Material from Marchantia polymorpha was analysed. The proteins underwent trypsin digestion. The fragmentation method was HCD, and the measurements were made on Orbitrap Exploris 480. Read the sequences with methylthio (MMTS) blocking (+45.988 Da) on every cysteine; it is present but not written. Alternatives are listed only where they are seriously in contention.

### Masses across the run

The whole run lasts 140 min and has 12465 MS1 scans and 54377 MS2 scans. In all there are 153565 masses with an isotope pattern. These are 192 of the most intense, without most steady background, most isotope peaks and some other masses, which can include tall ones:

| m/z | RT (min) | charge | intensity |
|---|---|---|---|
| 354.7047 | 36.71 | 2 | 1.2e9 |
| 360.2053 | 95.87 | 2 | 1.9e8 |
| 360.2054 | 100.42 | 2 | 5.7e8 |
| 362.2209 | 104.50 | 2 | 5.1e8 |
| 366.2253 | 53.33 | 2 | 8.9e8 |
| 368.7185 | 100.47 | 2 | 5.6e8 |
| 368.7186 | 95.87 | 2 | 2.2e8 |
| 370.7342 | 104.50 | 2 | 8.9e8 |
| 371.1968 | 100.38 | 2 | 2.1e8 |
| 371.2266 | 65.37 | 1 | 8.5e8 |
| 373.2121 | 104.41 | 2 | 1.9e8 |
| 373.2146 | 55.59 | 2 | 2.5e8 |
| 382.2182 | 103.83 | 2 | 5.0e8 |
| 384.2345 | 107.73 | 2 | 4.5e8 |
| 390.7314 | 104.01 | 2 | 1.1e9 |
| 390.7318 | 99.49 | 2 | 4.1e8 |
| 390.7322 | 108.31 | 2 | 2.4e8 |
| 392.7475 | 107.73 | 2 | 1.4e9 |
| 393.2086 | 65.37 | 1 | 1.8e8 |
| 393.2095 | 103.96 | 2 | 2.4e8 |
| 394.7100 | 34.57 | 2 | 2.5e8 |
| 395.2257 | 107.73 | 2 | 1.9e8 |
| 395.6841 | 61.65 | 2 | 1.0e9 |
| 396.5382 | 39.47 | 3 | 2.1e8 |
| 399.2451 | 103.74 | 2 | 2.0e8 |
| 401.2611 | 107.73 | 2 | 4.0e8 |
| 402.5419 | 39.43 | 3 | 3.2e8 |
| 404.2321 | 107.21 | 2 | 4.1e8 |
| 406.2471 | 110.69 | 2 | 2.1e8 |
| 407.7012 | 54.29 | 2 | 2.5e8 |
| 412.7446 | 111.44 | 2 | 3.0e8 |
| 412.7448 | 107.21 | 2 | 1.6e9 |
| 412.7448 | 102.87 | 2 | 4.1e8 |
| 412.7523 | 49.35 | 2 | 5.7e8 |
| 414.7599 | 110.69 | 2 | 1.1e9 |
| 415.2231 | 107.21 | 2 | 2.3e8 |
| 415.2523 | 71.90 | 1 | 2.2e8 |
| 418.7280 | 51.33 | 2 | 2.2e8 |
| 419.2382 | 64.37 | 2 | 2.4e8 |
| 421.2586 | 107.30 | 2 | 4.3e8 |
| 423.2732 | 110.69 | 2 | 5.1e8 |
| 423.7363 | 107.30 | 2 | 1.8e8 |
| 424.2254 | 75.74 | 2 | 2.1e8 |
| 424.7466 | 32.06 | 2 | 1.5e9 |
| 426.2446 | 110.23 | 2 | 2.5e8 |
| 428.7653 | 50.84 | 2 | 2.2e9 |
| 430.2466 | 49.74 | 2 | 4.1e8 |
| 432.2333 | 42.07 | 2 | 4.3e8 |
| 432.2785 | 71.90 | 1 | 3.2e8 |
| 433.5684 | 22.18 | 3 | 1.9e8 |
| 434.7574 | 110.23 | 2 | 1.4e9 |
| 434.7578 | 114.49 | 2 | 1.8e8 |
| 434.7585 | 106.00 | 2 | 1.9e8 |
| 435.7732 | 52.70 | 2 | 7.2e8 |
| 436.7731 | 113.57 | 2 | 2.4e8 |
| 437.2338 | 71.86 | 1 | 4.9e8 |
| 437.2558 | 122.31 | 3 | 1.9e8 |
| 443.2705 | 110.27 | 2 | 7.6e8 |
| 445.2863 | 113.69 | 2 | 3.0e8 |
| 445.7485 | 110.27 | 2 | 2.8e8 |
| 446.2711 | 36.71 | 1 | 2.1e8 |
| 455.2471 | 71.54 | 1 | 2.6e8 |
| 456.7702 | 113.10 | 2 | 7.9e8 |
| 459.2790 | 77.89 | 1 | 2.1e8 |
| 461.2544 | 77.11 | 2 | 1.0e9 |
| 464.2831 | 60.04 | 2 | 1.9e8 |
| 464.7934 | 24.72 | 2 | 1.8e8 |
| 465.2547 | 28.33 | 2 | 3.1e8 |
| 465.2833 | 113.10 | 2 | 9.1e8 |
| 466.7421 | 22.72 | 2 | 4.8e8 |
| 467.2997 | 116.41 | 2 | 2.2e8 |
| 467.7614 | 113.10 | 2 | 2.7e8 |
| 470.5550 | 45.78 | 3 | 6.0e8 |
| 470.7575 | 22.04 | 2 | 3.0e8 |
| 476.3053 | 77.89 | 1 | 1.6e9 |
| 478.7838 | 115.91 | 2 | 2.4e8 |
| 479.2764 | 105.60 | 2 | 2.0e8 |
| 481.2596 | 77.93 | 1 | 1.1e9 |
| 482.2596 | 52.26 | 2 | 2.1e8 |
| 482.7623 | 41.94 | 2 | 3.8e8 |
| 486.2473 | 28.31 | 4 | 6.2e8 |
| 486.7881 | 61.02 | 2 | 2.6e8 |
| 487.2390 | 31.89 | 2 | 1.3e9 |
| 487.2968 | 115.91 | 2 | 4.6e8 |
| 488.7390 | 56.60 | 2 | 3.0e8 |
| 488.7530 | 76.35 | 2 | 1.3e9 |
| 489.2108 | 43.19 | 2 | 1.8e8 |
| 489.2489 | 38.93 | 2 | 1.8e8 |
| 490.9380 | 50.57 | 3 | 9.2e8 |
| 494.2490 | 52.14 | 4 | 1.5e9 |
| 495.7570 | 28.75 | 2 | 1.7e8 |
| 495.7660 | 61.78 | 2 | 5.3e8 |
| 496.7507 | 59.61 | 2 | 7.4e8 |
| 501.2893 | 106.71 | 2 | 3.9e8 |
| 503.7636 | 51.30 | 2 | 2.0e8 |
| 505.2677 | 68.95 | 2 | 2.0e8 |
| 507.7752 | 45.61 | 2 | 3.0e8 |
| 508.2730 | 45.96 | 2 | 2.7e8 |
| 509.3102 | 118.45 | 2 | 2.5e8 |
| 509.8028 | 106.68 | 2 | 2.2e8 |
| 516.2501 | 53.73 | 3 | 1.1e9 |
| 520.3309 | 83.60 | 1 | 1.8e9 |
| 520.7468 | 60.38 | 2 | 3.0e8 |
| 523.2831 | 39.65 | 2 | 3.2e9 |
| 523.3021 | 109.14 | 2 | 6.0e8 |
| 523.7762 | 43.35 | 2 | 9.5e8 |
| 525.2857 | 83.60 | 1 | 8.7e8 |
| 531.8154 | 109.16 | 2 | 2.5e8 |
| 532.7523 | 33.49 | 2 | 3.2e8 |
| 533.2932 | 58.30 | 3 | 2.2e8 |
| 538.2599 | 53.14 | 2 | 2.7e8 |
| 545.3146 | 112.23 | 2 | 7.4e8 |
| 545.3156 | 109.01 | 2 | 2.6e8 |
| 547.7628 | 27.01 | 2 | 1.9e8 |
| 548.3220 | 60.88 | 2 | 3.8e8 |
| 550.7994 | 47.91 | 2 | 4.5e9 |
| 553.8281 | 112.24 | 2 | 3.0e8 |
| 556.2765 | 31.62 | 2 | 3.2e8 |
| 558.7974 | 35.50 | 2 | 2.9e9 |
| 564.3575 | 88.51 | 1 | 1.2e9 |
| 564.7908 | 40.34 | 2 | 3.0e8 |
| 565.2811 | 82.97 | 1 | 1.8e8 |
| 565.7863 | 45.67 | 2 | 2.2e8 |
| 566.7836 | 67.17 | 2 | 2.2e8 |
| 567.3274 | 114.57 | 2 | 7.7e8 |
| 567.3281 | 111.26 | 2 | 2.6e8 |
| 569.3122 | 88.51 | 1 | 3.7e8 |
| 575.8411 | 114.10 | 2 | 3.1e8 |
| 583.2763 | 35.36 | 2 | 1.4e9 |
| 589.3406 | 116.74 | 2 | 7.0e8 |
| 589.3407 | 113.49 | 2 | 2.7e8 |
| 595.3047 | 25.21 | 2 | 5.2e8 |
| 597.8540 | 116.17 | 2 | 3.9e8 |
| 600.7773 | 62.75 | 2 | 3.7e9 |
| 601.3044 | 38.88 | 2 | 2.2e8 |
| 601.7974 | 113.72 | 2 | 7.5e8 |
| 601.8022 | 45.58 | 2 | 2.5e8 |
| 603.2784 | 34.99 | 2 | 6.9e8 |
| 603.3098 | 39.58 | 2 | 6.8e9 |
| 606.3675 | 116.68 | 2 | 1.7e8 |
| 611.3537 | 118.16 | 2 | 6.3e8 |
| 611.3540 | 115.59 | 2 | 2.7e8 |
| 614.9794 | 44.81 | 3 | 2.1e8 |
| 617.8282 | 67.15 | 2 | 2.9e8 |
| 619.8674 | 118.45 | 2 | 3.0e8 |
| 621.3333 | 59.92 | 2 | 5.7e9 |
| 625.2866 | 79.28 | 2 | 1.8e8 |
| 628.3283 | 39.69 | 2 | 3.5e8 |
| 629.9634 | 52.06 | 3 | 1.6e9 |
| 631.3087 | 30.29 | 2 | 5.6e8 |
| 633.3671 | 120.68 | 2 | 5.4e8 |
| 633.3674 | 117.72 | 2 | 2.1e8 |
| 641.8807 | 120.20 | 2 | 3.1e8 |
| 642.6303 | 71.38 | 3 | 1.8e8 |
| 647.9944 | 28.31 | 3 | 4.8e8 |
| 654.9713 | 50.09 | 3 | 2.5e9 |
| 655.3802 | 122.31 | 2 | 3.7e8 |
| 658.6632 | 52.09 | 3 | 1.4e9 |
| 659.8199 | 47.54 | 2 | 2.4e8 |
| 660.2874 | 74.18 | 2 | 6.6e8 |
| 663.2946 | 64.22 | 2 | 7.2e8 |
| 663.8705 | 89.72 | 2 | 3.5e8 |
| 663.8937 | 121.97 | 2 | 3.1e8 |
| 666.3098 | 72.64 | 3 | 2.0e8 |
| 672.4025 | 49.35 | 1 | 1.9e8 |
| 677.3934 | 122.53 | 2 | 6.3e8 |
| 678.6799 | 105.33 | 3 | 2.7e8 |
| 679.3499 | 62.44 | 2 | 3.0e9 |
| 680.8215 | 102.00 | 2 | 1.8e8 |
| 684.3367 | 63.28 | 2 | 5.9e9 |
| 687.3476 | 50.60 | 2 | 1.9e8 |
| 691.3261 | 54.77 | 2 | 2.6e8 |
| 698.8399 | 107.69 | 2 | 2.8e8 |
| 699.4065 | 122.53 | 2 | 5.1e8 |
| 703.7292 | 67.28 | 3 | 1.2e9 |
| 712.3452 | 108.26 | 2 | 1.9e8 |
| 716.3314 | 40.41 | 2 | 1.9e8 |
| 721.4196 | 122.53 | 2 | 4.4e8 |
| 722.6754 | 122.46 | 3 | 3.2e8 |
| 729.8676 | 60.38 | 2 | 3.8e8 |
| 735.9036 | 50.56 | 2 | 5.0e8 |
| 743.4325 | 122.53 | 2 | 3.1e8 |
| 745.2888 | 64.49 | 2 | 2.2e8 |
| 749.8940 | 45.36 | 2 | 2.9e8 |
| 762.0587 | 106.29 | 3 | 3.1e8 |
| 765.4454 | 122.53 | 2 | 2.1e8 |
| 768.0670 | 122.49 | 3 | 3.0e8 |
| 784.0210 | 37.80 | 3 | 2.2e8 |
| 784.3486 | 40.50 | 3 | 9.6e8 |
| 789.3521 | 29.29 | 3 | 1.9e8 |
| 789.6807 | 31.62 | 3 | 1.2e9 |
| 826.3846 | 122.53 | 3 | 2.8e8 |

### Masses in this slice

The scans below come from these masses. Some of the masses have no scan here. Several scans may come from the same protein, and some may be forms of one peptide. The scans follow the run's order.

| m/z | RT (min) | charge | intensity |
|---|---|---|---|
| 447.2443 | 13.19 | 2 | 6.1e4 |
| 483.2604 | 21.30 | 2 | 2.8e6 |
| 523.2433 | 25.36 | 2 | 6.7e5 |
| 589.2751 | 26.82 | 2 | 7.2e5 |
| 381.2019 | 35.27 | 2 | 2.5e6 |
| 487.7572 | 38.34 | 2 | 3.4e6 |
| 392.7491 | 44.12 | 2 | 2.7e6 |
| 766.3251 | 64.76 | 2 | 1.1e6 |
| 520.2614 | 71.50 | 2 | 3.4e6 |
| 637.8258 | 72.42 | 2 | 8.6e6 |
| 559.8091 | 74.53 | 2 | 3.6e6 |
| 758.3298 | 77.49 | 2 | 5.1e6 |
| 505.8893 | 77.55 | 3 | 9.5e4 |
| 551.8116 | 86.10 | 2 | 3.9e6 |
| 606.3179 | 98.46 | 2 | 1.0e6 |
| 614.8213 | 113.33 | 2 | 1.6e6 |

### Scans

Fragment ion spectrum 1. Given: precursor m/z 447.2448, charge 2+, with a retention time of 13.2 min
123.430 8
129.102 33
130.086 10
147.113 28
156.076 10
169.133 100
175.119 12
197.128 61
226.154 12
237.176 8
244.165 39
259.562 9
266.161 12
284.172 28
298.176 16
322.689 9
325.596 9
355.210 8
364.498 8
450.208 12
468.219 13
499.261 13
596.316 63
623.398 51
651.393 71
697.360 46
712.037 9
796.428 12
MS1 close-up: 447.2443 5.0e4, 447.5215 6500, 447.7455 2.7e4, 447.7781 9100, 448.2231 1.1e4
Top hit: PVTPGSAHK, probability 0.99
From: Ig-like domain-containing protein (MARPO_0023s0068, A0A2R6XCJ3)
Ion assignments:
- y1-H2O, 129.102
- y1-NH3, 130.086
- y1, 147.113
- a2, 169.133
- b2, 197.128
- y2-H2O, 266.161
- y2, 284.172
- b3, 298.176
- y3, 355.210
- internal PGSAH, 450.208
- y5, 499.261
- y6, 596.316
- y7, 697.360
- y8, 796.428

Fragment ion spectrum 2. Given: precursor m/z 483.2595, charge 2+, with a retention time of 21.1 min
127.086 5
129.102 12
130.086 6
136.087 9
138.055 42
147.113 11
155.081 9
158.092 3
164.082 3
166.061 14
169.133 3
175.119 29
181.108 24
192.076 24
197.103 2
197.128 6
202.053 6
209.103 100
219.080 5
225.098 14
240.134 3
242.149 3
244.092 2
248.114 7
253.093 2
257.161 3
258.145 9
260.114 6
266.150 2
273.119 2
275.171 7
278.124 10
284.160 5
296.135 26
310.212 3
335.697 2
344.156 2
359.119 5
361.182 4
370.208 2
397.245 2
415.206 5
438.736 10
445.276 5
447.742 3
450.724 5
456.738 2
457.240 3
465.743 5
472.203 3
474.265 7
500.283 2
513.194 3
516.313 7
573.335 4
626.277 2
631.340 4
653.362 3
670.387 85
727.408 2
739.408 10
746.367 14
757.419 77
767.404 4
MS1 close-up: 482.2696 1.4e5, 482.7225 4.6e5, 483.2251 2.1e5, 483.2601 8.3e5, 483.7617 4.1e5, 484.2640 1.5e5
Top hit: AHSPVIADR, probability 0.99
From: Ig-like domain-containing protein (MARPO_0023s0068, A0A2R6XCJ3)
Ion assignments:
- y1-NH3, 158.092
- internal PV-CO, 169.133
- y1, 175.119
- a2, 181.108
- internal HS-CO, 197.103
- internal PV, 197.128
- b2, 209.103
- internal HS, 225.098
- internal SPV-H2O, 266.150
- y2-NH3, 273.119
- b3-H2O, 278.124
- internal SPV, 284.160
- b3, 296.135
- internal PVI, 310.212
- y6^2+, 335.697
- y3-NH3, 344.156
- y3, 361.182
- y7-H2O^2+, 370.208
- internal SPVI, 397.245
- y8-H2O^2+, 438.736
- y8^2+, 447.742
- y4-NH3, 457.240
- y4, 474.265
- y5, 573.335
- y6-NH3, 653.362
- y6, 670.387
- y7-H2O, 739.408
- y7, 757.419
Likely interfering peptide: AM(+15.99)DDAGLQK, charge 2, m/z 482.72; its peaks: y1 147.113, b2 219.080, y2 275.171, y4 445.276, y5 516.313, y6 631.340, y7 746.367

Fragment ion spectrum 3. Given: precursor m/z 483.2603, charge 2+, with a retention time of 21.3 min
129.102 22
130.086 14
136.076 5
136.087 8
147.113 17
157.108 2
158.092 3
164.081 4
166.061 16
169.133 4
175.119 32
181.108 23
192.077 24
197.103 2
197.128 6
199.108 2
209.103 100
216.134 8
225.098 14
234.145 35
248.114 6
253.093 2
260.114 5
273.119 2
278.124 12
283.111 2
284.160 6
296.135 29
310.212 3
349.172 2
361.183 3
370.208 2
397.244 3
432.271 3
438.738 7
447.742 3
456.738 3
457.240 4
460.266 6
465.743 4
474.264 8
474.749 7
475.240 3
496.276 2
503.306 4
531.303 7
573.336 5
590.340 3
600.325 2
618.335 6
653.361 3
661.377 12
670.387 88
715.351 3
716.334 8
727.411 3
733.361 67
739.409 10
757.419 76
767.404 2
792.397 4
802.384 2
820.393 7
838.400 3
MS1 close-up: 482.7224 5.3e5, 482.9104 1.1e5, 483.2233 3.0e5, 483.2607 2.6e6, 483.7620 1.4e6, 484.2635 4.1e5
Same precursor as scan 2 and at about the same time. Shared peaks include scan 2's b3, y1, y3, y4, y5, y6, y7 and y8^2+.
Top hit: AHSPVIADR, probability 0.99
From: Ig-like domain-containing protein (MARPO_0023s0068, A0A2R6XCJ3)
Ion assignments:
- y1-H2O, 157.108
- y1-NH3, 158.092
- internal PV-CO, 169.133
- y1, 175.119
- a2, 181.108
- internal HS-CO, 197.103
- internal PV, 197.128
- b2, 209.103
- internal HS, 225.098
- y2-NH3, 273.119
- b3-H2O, 278.124
- internal SPV, 284.160
- b3, 296.135
- internal PVI, 310.212
- y3, 361.183
- y7-H2O^2+, 370.208
- internal SPVI, 397.244
- y8-H2O^2+, 438.738
- y8^2+, 447.742
- y4-NH3, 457.240
- y4, 474.264
- precursor-NH3^2+, 474.749
- internal PVIAD, 496.276
- y5, 573.336
- y6-NH3, 653.361
- y6, 670.387
- y7-H2O, 739.409
- y7, 757.419

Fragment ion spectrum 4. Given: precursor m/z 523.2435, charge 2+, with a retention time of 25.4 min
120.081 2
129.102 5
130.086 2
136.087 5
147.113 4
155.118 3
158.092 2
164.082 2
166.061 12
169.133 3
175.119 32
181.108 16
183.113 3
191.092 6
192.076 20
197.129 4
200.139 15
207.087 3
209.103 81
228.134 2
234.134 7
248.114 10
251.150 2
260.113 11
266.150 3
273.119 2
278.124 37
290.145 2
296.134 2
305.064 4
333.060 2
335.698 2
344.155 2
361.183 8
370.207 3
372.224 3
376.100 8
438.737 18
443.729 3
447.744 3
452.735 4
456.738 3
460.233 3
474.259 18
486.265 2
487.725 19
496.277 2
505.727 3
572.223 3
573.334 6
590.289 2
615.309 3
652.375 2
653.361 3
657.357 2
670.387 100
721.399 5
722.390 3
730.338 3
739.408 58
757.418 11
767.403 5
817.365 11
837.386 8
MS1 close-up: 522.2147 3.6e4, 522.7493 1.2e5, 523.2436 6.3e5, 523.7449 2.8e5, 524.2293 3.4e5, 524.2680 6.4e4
Against scan 3, the neutral mass is about 79.97 Da heavier. The peaks in common include scan 3's b2, y1, y3, y5 and y6. Shifted by that mass, divided by the ion's charge: scan 3's b3 to 376.100, y7 to 837.386, y8^2+ to 487.725.
Top hit: AHS(+79.97)PVIADR, probability 0.99
From: Ig-like domain-containing protein (MARPO_0023s0068, A0A2R6XCJ3)
Ion assignments:
- y1-NH3, 158.092
- internal PV-CO, 169.133
- y1, 175.119
- a2, 181.108
- b2-H2O, 191.092
- internal PV, 197.129
- b2, 209.103
- y2-NH3, 273.119
- b3-H3PO4, 278.124
- y2, 290.145
- internal HS(+79.97), 305.064
- y6^2+, 335.698
- y3-NH3, 344.155
- y3, 361.183
- y7-H3PO4^2+, 370.207
- b3, 376.100
- y8-H3PO4^2+, 438.737
- y8^2+, 487.725
- internal PVIAD, 496.277
- b5, 572.223
- y5, 573.334
- y6-H2O, 652.375
- y6-NH3, 653.361
- y6, 670.387
- y7-H3PO4, 739.408
- y7, 837.386

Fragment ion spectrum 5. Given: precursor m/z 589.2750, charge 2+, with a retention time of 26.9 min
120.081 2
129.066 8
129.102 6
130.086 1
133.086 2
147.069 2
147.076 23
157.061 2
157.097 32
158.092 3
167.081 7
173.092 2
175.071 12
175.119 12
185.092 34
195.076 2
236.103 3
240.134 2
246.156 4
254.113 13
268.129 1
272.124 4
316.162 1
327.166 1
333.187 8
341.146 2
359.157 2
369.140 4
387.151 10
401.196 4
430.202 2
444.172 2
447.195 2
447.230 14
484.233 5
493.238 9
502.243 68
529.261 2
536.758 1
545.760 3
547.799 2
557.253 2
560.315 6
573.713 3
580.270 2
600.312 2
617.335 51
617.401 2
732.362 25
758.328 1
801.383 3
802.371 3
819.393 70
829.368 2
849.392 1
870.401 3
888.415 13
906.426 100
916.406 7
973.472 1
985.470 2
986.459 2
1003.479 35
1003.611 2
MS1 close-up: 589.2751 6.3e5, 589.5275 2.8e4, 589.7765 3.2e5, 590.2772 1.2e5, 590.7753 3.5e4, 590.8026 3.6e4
Top hit: SSPSSN(+0.98)GLNSAR, probability 0.99
From: Ig-like domain-containing protein (MARPO_0023s0068, A0A2R6XCJ3)
Ion assignments:
- a2, 147.076
- b2-H2O, 157.061
- internal SP-CO, 157.097
- y1-NH3, 158.092
- internal SP-H2O, 167.081
- b2, 175.071
- y1, 175.119
- internal SP, 185.092
- y2, 246.156
- b3-H2O, 254.113
- b3, 272.124
- y3-NH3, 316.162
- y3, 333.187
- b4-H2O, 341.146
- b4, 359.157
- internal PSSN(+0.98), 387.151
- y8-H2O^2+, 401.196
- y4-NH3, 430.202
- internal PSSN(+0.98)G, 444.172
- y4, 447.230
- y10-H2O^2+, 493.238
- y10^2+, 502.243
- y11-H2O^2+, 536.758
- y11^2+, 545.760
- internal PSSN(+0.98)GL, 557.253
- y5, 560.315
- precursor-H2O^2+, 580.270
- y6-NH3, 600.312
- y6, 617.335
- y7, 732.362
- y8-H2O, 801.383
- y8-NH3, 802.371
- y8, 819.393
- y9-H2O, 888.415
- y9, 906.426
- y10-H2O, 985.470
- y10-NH3, 986.459
- y10, 1003.479

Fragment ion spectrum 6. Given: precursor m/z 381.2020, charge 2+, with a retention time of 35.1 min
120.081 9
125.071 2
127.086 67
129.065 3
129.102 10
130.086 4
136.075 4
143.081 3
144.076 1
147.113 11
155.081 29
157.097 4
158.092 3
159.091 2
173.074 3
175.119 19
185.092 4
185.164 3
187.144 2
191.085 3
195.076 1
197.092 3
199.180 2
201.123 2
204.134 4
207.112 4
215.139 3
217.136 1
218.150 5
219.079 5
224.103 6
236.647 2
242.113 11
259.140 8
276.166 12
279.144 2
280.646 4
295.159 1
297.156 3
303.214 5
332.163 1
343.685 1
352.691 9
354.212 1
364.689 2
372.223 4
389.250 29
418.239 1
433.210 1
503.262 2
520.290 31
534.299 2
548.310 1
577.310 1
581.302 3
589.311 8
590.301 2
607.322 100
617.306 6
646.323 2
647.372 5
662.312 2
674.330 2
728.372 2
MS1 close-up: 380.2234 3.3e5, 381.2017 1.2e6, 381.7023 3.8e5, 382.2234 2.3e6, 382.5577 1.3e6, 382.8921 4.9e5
Top hit: GPSMLTR, probability 0.99
From: Ig-like domain-containing protein (MARPO_0023s0068, A0A2R6XCJ3)
Ion assignments:
- a2, 127.086
- b2, 155.081
- internal PS-CO, 157.097
- y1-NH3, 158.092
- y1, 175.119
- internal PS, 185.092
- internal LT-CO, 187.144
- internal SM-CO, 191.085
- internal LT, 215.139
- internal SM, 219.079
- b3-H2O, 224.103
- b3, 242.113
- y2-NH3, 259.140
- y2, 276.166
- y5-H2O^2+, 295.159
- internal SML, 332.163
- y6-H2O^2+, 343.685
- y6^2+, 352.691
- y3-NH3, 372.223
- y3, 389.250
- internal SMLT, 433.210
- y4-NH3, 503.262
- y4, 520.290
- y5-H2O, 589.311
- y5-NH3, 590.301
- y5, 607.322

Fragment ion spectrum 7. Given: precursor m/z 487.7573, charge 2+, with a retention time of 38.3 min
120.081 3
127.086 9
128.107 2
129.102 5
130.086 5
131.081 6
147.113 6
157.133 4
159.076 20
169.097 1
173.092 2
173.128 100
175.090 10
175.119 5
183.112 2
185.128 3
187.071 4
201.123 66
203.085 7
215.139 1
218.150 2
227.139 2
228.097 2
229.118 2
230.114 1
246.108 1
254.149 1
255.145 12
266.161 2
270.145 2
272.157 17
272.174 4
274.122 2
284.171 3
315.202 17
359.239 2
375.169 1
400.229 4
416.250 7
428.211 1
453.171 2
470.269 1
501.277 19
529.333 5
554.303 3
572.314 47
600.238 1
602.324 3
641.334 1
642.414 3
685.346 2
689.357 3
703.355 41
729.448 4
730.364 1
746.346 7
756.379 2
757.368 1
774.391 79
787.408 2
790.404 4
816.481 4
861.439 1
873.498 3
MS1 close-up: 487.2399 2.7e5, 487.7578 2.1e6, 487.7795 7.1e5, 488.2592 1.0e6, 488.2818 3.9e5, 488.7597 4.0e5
Top hit: SLAMATQPR, probability 0.99
From: Ig-like domain-containing protein (MARPO_0023s0068, A0A2R6XCJ3)
Ion assignments:
- internal LA-CO, 157.133
- internal AT, 173.092
- a2, 173.128
- internal AM-CO, 175.090
- y1, 175.119
- b2-H2O, 183.112
- internal LA, 185.128
- b2, 201.123
- internal AM, 203.085
- internal TQ, 230.114
- b3-H2O, 254.149
- y2-NH3, 255.145
- b3, 272.157
- y2, 272.174
- internal AMA, 274.122
- internal AMAT, 375.169
- y3, 400.229
- y4, 501.277
- y5-H2O, 554.303
- y5, 572.314
- y7-H2O, 756.379
- y7-NH3, 757.368
- y7, 774.391
Likely interfering peptide: TGSSLITPAK, charge 2, m/z 487.78; its peaks: y1 147.113, b2 159.076, y2 218.150, b3 246.108, y3 315.202, y4 416.250, y5 529.333, y6 642.414, y7 729.448, y8 816.481, y9 873.498

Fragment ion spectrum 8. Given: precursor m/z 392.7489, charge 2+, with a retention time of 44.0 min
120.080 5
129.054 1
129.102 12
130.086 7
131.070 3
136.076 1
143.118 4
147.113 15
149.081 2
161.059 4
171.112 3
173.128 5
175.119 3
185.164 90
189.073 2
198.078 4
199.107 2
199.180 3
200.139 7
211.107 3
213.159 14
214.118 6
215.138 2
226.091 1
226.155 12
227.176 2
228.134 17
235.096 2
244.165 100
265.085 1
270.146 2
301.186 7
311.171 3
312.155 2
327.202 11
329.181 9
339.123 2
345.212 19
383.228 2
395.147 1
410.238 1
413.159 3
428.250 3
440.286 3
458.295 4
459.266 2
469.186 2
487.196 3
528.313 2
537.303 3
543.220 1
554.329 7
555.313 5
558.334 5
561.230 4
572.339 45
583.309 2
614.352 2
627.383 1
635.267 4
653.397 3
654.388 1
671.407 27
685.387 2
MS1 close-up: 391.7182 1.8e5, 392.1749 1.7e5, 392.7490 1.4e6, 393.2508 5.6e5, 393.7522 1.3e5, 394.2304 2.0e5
Top hit: LVNLTPK, probability 0.99
From: Ig-like domain-containing protein (MARPO_0023s0068, A0A2R6XCJ3)
Ion assignments:
- y1-H2O, 129.102
- y1-NH3, 130.086
- y1, 147.113
- internal TP-CO, 171.112
- a2, 185.164
- internal TP, 199.107
- internal NL-CO, 200.139
- b2, 213.159
- internal VN, 214.118
- internal LT, 215.138
- y2-H2O, 226.155
- internal NL, 228.134
- y2, 244.165
- internal NLT-H2O, 311.171
- b3, 327.202
- internal NLT, 329.181
- y3, 345.212
- internal VNLT, 428.250
- b4, 440.286
- y4, 458.295
- y5-H2O, 554.329
- y5-NH3, 555.313
- y5, 572.339
- y6-H2O, 653.397
- y6, 671.407

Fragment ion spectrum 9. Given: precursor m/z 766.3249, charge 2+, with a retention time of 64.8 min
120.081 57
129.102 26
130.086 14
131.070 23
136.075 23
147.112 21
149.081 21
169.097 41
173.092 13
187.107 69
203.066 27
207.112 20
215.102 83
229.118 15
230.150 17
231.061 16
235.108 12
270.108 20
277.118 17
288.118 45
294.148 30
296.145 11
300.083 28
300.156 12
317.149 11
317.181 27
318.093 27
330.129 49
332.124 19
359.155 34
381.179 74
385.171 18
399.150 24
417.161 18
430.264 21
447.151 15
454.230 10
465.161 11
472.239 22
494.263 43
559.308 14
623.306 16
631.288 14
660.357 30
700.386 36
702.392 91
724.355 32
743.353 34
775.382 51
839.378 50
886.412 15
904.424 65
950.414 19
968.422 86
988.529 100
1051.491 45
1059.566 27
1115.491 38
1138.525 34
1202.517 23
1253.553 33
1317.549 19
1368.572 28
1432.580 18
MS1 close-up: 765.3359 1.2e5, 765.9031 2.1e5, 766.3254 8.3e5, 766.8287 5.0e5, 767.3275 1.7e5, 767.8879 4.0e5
Top hit: VDDSFEDTELSM(+15.99)K, probability 0.99
From: Ig-like domain-containing protein (MARPO_0023s0068, A0A2R6XCJ3)
Ion assignments:
- imm F, 120.081
- y1-H2O, 129.102
- y1-NH3, 130.086
- y1, 147.112
- a2, 187.107
- internal DS, 203.066
- internal SF-CO, 207.112
- b2, 215.102
- y2-CH4SO, 230.150
- internal DD, 231.061
- internal SF, 235.108
- y2-NH3, 277.118
- y2, 294.148
- internal DDS-H2O, 300.083
- y3-CH4SO, 317.181
- internal DDS, 318.093
- b3, 330.129
- y3, 381.179
- b4-H2O, 399.150
- b4, 417.161
- y4-CH4SO, 430.264
- internal DDSF, 465.161
- y4, 494.263
- y5-CH4SO, 559.308
- y5, 623.306
- y6-CH4SO, 660.357
- y6, 724.355
- y7-CH4SO, 775.382
- y7, 839.378
- y8-CH4SO, 904.424
- y8-H2O, 950.414
- y8, 968.422
- y9-CH4SO, 1051.491
- y9, 1115.491
- y10-CH4SO, 1138.525
- y10, 1202.517
- y11-CH4SO, 1253.553
- y11, 1317.549
- y12-CH4SO, 1368.572
- y12, 1432.580

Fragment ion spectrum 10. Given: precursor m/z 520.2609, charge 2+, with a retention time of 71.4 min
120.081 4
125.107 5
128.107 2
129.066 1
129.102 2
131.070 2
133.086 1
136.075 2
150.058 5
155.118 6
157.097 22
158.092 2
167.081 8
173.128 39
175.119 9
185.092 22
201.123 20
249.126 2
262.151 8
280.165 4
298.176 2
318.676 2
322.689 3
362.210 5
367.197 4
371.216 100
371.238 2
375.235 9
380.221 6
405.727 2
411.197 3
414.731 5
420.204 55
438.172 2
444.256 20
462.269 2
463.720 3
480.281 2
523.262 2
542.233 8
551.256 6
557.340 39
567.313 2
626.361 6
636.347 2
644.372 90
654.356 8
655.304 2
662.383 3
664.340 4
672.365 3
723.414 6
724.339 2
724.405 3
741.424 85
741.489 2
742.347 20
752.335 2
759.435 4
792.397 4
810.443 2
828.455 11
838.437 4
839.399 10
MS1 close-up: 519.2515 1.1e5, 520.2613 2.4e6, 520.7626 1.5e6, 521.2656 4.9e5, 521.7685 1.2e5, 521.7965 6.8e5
Top hit: LSPSLS(+79.97)LSR, probability 0.98
From: Ig-like domain-containing protein (MARPO_0023s0068, A0A2R6XCJ3)
Ion assignments:
- internal SP-CO, 157.097
- y1-NH3, 158.092
- internal SP-H2O, 167.081
- a2, 173.128
- y1, 175.119
- internal SP, 185.092
- b2, 201.123
- y2, 262.151
- b3-H2O, 280.165
- b3, 298.176
- y6-H3PO4^2+, 322.689
- b4-H2O, 367.197
- y7-H3PO4^2+, 371.216
- y3, 375.235
- y7-H2O^2+, 411.197
- y8-H3PO4^2+, 414.731
- y7^2+, 420.204
- y4-H3PO4, 444.256
- y8^2+, 463.720
- b5-H2O, 480.281
- y4, 542.233
- y5-H3PO4, 557.340
- b6-H3PO4, 567.313
- y6-H3PO4, 644.372
- y6-H2O, 724.339
- y7-H3PO4, 741.424
- y6, 742.347
- y8-H3PO4, 828.455
- y7, 839.399

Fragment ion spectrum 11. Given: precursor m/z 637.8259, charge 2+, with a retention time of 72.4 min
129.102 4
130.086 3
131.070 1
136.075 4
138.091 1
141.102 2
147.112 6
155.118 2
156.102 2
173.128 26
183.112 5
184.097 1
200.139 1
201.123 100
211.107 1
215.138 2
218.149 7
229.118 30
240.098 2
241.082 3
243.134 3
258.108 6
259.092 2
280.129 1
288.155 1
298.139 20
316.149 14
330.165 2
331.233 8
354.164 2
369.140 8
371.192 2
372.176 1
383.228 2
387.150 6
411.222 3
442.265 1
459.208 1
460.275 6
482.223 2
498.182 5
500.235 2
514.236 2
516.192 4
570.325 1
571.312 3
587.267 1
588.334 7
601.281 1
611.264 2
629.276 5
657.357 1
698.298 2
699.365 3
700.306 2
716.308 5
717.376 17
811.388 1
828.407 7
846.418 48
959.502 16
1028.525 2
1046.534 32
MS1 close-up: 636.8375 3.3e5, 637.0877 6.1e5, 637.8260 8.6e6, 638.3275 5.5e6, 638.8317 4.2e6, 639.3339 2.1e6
Top hit: DLSIEEQELAK, probability 0.99
From: Ig-like domain-containing protein (MARPO_0023s0068, A0A2R6XCJ3)
Ion assignments:
- y1-H2O, 129.102
- y1-NH3, 130.086
- y1, 147.112
- y2-H2O, 200.139
- a2, 201.123
- b2-H2O, 211.107
- internal IE-CO, 215.138
- y2, 218.149
- b2, 229.118
- internal EQ-H2O, 240.098
- internal EE-H2O, 241.082
- internal IE, 243.134
- internal EQ, 258.108
- internal EE, 259.092
- a3, 288.155
- b3-H2O, 298.139
- b3, 316.149
- internal SIE, 330.165
- y3, 331.233
- internal IEE-H2O, 354.164
- internal EEQ-H2O, 369.140
- internal QEL, 371.192
- internal IEE, 372.176
- internal EEQ, 387.150
- b4-H2O, 411.222
- y4-H2O, 442.265
- internal SIEE, 459.208
- y4, 460.275
- internal IEEQ, 500.235
- internal EEQE, 516.192
- y5-H2O, 570.325
- y5-NH3, 571.312
- y5, 588.334
- y6-H2O, 699.365
- y6, 717.376
- y7-H2O, 828.407
- y7, 846.418
- y8, 959.502
- y9-H2O, 1028.525
- y9, 1046.534

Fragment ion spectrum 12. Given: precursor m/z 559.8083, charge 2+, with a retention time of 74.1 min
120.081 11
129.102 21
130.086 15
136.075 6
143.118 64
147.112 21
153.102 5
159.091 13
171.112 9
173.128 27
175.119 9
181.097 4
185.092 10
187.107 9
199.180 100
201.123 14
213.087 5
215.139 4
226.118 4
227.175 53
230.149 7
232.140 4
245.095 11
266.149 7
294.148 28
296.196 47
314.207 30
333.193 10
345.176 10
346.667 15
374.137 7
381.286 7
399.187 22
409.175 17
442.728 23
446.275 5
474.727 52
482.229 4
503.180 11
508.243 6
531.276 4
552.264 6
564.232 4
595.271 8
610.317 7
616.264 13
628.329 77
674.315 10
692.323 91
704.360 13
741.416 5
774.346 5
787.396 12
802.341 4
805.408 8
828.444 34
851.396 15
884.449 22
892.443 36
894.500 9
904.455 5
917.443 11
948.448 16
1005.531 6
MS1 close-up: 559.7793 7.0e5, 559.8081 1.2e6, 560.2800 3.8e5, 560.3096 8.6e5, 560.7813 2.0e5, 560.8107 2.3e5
Top hit: LLSLPSVDM(+15.99)K, probability 0.99
From: Ig-like domain-containing protein (MARPO_0023s0068, A0A2R6XCJ3)
Ion assignments:
- y1-H2O, 129.102
- y1-NH3, 130.086
- y1, 147.112
- internal LS-CO, 173.128
- internal PS, 185.092
- internal SV, 187.107
- a2, 199.180
- internal LS, 201.123
- b2, 227.175
- y2-CH4SO, 230.149
- y2, 294.148
- b3-H2O, 296.196
- b3, 314.207
- y3-CH4SO, 345.176
- y6^2+, 346.667
- internal PSVD, 399.187
- y3, 409.175
- y4, 508.243
- y5-CH4SO, 531.276
- y5, 595.271
- y6-CH4SO, 628.329
- y6-H2O, 674.315
- y6, 692.323
- y7-CH4SO, 741.416
- y7-H2O, 787.396
- y7, 805.408
- y8-CH4SO, 828.444
- y8, 892.443
- y9, 1005.531

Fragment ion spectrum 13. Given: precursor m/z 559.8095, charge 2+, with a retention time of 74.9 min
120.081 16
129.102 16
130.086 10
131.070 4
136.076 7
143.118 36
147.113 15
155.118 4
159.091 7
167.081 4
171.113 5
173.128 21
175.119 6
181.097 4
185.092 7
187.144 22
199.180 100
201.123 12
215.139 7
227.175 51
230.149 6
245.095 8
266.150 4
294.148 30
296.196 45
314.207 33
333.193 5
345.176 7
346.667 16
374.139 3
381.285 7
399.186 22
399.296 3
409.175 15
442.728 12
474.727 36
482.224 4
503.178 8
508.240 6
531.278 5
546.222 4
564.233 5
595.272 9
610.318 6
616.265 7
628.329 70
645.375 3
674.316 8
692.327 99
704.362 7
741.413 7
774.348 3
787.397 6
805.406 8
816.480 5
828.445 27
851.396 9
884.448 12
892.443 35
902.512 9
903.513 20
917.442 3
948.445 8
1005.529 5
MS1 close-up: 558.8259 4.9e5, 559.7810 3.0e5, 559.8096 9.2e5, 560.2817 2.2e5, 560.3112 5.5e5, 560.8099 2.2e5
The same precursor as scan 12. Shared peaks include that scan's y3, y4, y5, y6, y6^2+, y7, y8 and y9.
Top hit: LLSLPSVDM(+15.99)K, probability 0.99
From: Ig-like domain-containing protein (MARPO_0023s0068, A0A2R6XCJ3)
Ion assignments:
- y1-H2O, 129.102
- y1-NH3, 130.086
- y1, 147.113
- internal PS-H2O, 167.081
- internal LS-CO, 173.128
- internal PS, 185.092
- a2, 199.180
- internal LS, 201.123
- b2, 227.175
- y2-CH4SO, 230.149
- y2, 294.148
- b3-H2O, 296.196
- b3, 314.207
- y3-CH4SO, 345.176
- y6^2+, 346.667
- internal PSVD, 399.186
- y3, 409.175
- y4, 508.240
- y5-CH4SO, 531.278
- internal PSVDM(+15.99), 546.222
- y5, 595.272
- y6-CH4SO, 628.329
- y6-H2O, 674.316
- y6, 692.327
- y7-CH4SO, 741.413
- y7-H2O, 787.397
- y7, 805.406
- y8-CH4SO, 828.445
- y8, 892.443
- y9, 1005.529

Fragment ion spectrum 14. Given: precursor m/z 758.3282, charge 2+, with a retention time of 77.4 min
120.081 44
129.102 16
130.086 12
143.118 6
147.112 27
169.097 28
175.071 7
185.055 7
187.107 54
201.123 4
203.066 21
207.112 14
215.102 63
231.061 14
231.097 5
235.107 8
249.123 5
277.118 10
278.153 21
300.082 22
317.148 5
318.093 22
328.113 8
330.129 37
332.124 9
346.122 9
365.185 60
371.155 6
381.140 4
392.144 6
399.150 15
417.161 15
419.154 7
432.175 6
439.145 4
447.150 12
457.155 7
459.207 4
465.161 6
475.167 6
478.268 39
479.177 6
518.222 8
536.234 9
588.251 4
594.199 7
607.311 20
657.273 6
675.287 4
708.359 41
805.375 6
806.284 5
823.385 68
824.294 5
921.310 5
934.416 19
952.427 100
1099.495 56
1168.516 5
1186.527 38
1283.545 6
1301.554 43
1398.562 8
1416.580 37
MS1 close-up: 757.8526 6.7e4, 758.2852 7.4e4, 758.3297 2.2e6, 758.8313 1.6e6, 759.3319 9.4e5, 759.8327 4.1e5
Against scan 9, the neutral mass is about 15.99 Da lighter. Recurring here: scan 9's b2, b3, b4 and y1. Moved by the same mass: scan 9's y2 to 278.153, y3 to 365.185, y4 to 478.268, y5 to 607.311, y6 to 708.359.
Top hit: VDDSFEDTELSMK, probability 0.99
From: Ig-like domain-containing protein (MARPO_0023s0068, A0A2R6XCJ3)
Ion assignments:
- imm F, 120.081
- y1-H2O, 129.102
- y1-NH3, 130.086
- y1, 147.112
- internal DS-CO, 175.071
- internal DS-H2O, 185.055
- a2, 187.107
- internal LS, 201.123
- internal DS, 203.066
- internal SF-CO, 207.112
- b2, 215.102
- internal DD, 231.061
- internal TE, 231.097
- internal SF, 235.107
- internal FE-CO, 249.123
- internal FE, 277.118
- y2, 278.153
- internal DDS-H2O, 300.082
- internal DDS, 318.093
- internal EDT-H2O, 328.113
- b3, 330.129
- internal EDT, 346.122
- y3, 365.185
- internal FED, 392.144
- b4-H2O, 399.150
- b4, 417.161
- internal DTEL, 459.207
- internal DDSF, 465.161
- internal EDTE, 475.167
- y4, 478.268
- internal DSFE, 479.177
- y5, 607.311
- y6, 708.359
- y7-H2O, 805.375
- y7, 823.385
- y8-H2O, 934.416
- y8, 952.427
- y9, 1099.495
- y10-H2O, 1168.516
- y10, 1186.527
- y11-H2O, 1283.545
- y11, 1301.554
- y12-H2O, 1398.562
- y12, 1416.580

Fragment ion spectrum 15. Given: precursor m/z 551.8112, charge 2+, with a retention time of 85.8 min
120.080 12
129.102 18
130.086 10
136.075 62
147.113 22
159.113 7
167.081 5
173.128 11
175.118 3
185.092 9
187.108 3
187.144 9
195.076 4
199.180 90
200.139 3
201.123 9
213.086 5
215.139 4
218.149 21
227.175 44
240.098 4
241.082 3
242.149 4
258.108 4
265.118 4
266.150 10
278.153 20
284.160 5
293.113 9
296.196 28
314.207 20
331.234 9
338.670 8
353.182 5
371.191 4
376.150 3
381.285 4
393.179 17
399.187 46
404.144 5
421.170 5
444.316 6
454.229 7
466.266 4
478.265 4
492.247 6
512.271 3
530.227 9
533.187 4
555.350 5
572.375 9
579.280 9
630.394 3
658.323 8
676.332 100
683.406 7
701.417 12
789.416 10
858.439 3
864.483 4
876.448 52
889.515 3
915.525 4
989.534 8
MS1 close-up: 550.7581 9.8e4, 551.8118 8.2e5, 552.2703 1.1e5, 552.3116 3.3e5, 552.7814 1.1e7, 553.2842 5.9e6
Compared with scan 12, the neutral mass is about 15.99 Da lighter. The peaks in common include scan 12's b2, b3 and y1. Shifted by that mass: that scan's y2 to 278.153, y3 to 393.179, y4 to 492.247, y5 to 579.280, y6 to 676.332.
Top hit: LLSLPSVDMK, probability 0.99
From: Ig-like domain-containing protein (MARPO_0023s0068, A0A2R6XCJ3)
Ion assignments:
- y1-H2O, 129.102
- y1-NH3, 130.086
- y1, 147.113
- internal SV-CO, 159.113
- internal PS-H2O, 167.081
- internal LS-CO, 173.128
- internal PS, 185.092
- internal SV, 187.108
- a2, 199.180
- internal LS, 201.123
- b2, 227.175
- internal PSV-H2O, 266.150
- y2, 278.153
- internal PSV, 284.160
- b3-H2O, 296.196
- b3, 314.207
- y6^2+, 338.670
- y3-NH3, 376.150
- y3, 393.179
- internal PSVD, 399.187
- y4, 492.247
- internal PSVDM, 530.227
- y5, 579.280
- y6-H2O, 658.323
- y6, 676.332
- y7, 789.416
- y8-H2O, 858.439
- y8, 876.448
- y9, 989.534

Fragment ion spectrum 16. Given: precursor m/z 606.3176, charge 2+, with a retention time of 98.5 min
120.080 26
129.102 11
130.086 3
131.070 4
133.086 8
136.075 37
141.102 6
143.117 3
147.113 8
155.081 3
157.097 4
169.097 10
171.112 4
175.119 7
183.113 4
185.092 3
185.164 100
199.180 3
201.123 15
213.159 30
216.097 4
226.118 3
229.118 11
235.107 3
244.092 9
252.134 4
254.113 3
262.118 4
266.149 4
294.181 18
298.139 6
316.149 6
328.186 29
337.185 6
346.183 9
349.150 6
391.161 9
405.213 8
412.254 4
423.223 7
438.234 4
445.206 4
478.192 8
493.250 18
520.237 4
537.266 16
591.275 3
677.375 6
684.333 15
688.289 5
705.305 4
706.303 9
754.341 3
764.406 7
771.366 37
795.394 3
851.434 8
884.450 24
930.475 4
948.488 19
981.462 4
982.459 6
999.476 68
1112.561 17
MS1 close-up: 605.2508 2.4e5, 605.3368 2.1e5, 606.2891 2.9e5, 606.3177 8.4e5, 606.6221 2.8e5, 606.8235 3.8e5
Top hit: VLDLSFNEFK, probability 0.99
From: Ig-like domain-containing protein (MARPO_0023s0068, A0A2R6XCJ3)
Ion assignments:
- imm F, 120.080
- y1-H2O, 129.102
- y1-NH3, 130.086
- y1, 147.113
- internal LS-H2O, 183.113
- a2, 185.164
- internal LS, 201.123
- b2, 213.159
- internal NE-CO, 216.097
- internal LD, 229.118
- internal SF, 235.107
- internal NE, 244.092
- internal FN, 262.118
- y2, 294.181
- internal DLS-H2O, 298.139
- internal DLS, 316.149
- b3, 328.186
- internal SFN, 349.150
- internal FNE, 391.161
- y3-H2O, 405.213
- y3, 423.223
- internal SFNE, 478.192
- y4-NH3, 520.237
- y4, 537.266
- y5, 684.333
- y6-NH3, 754.341
- y6, 771.366
- y7, 884.450
- y8-H2O, 981.462
- y8-NH3, 982.459
- y8, 999.476
- y9, 1112.561

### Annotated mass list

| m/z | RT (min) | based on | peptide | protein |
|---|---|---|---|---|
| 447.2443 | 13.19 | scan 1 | PVTPGSAHK | Ig-like domain-containing protein (A0A2R6XCJ3) |
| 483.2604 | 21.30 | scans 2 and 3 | AHSPVIADR | Ig-like domain-containing protein (A0A2R6XCJ3) |
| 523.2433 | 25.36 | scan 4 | AHS(+79.97)PVIADR | Ig-like domain-containing protein (A0A2R6XCJ3) |
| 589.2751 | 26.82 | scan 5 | SSPSSN(+0.98)GLNSAR | Ig-like domain-containing protein (A0A2R6XCJ3) |
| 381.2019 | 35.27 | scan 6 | GPSMLTR | Ig-like domain-containing protein (A0A2R6XCJ3) |
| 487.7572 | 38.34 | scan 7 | SLAMATQPR | Ig-like domain-containing protein (A0A2R6XCJ3) |
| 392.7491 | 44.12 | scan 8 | LVNLTPK | Ig-like domain-containing protein (A0A2R6XCJ3) |
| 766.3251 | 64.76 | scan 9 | VDDSFEDTELSM(+15.99)K | Ig-like domain-containing protein (A0A2R6XCJ3) |
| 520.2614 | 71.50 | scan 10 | LSPSLS(+79.97)LSR | Ig-like domain-containing protein (A0A2R6XCJ3) |
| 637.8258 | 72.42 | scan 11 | DLSIEEQELAK | Ig-like domain-containing protein (A0A2R6XCJ3) |
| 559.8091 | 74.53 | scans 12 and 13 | LLSLPSVDM(+15.99)K | Ig-like domain-containing protein (A0A2R6XCJ3) |
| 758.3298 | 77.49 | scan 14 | VDDSFEDTELSMK | Ig-like domain-containing protein (A0A2R6XCJ3) |
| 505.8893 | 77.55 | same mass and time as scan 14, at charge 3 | VDDSFEDTELSMK | Ig-like domain-containing protein (A0A2R6XCJ3) |
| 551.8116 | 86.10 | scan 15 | LLSLPSVDMK | Ig-like domain-containing protein (A0A2R6XCJ3) |
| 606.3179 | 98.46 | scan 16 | VLDLSFNEFK | Ig-like domain-containing protein (A0A2R6XCJ3) |
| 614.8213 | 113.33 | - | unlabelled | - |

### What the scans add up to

- Scans 1, 2, 3, 4, 5, 6, 7, 8, 9, 10, 11, 12, 13, 14, 15 and 16: 11 peptides of Ig-like domain-containing protein (MARPO_0023s0068, A0A2R6XCJ3). These scans cover residues 345-365, 369-377, 408-423, 437-446, 467-473, 498-507, 554-562, 620-630 and 697-709 of its 1885 residues.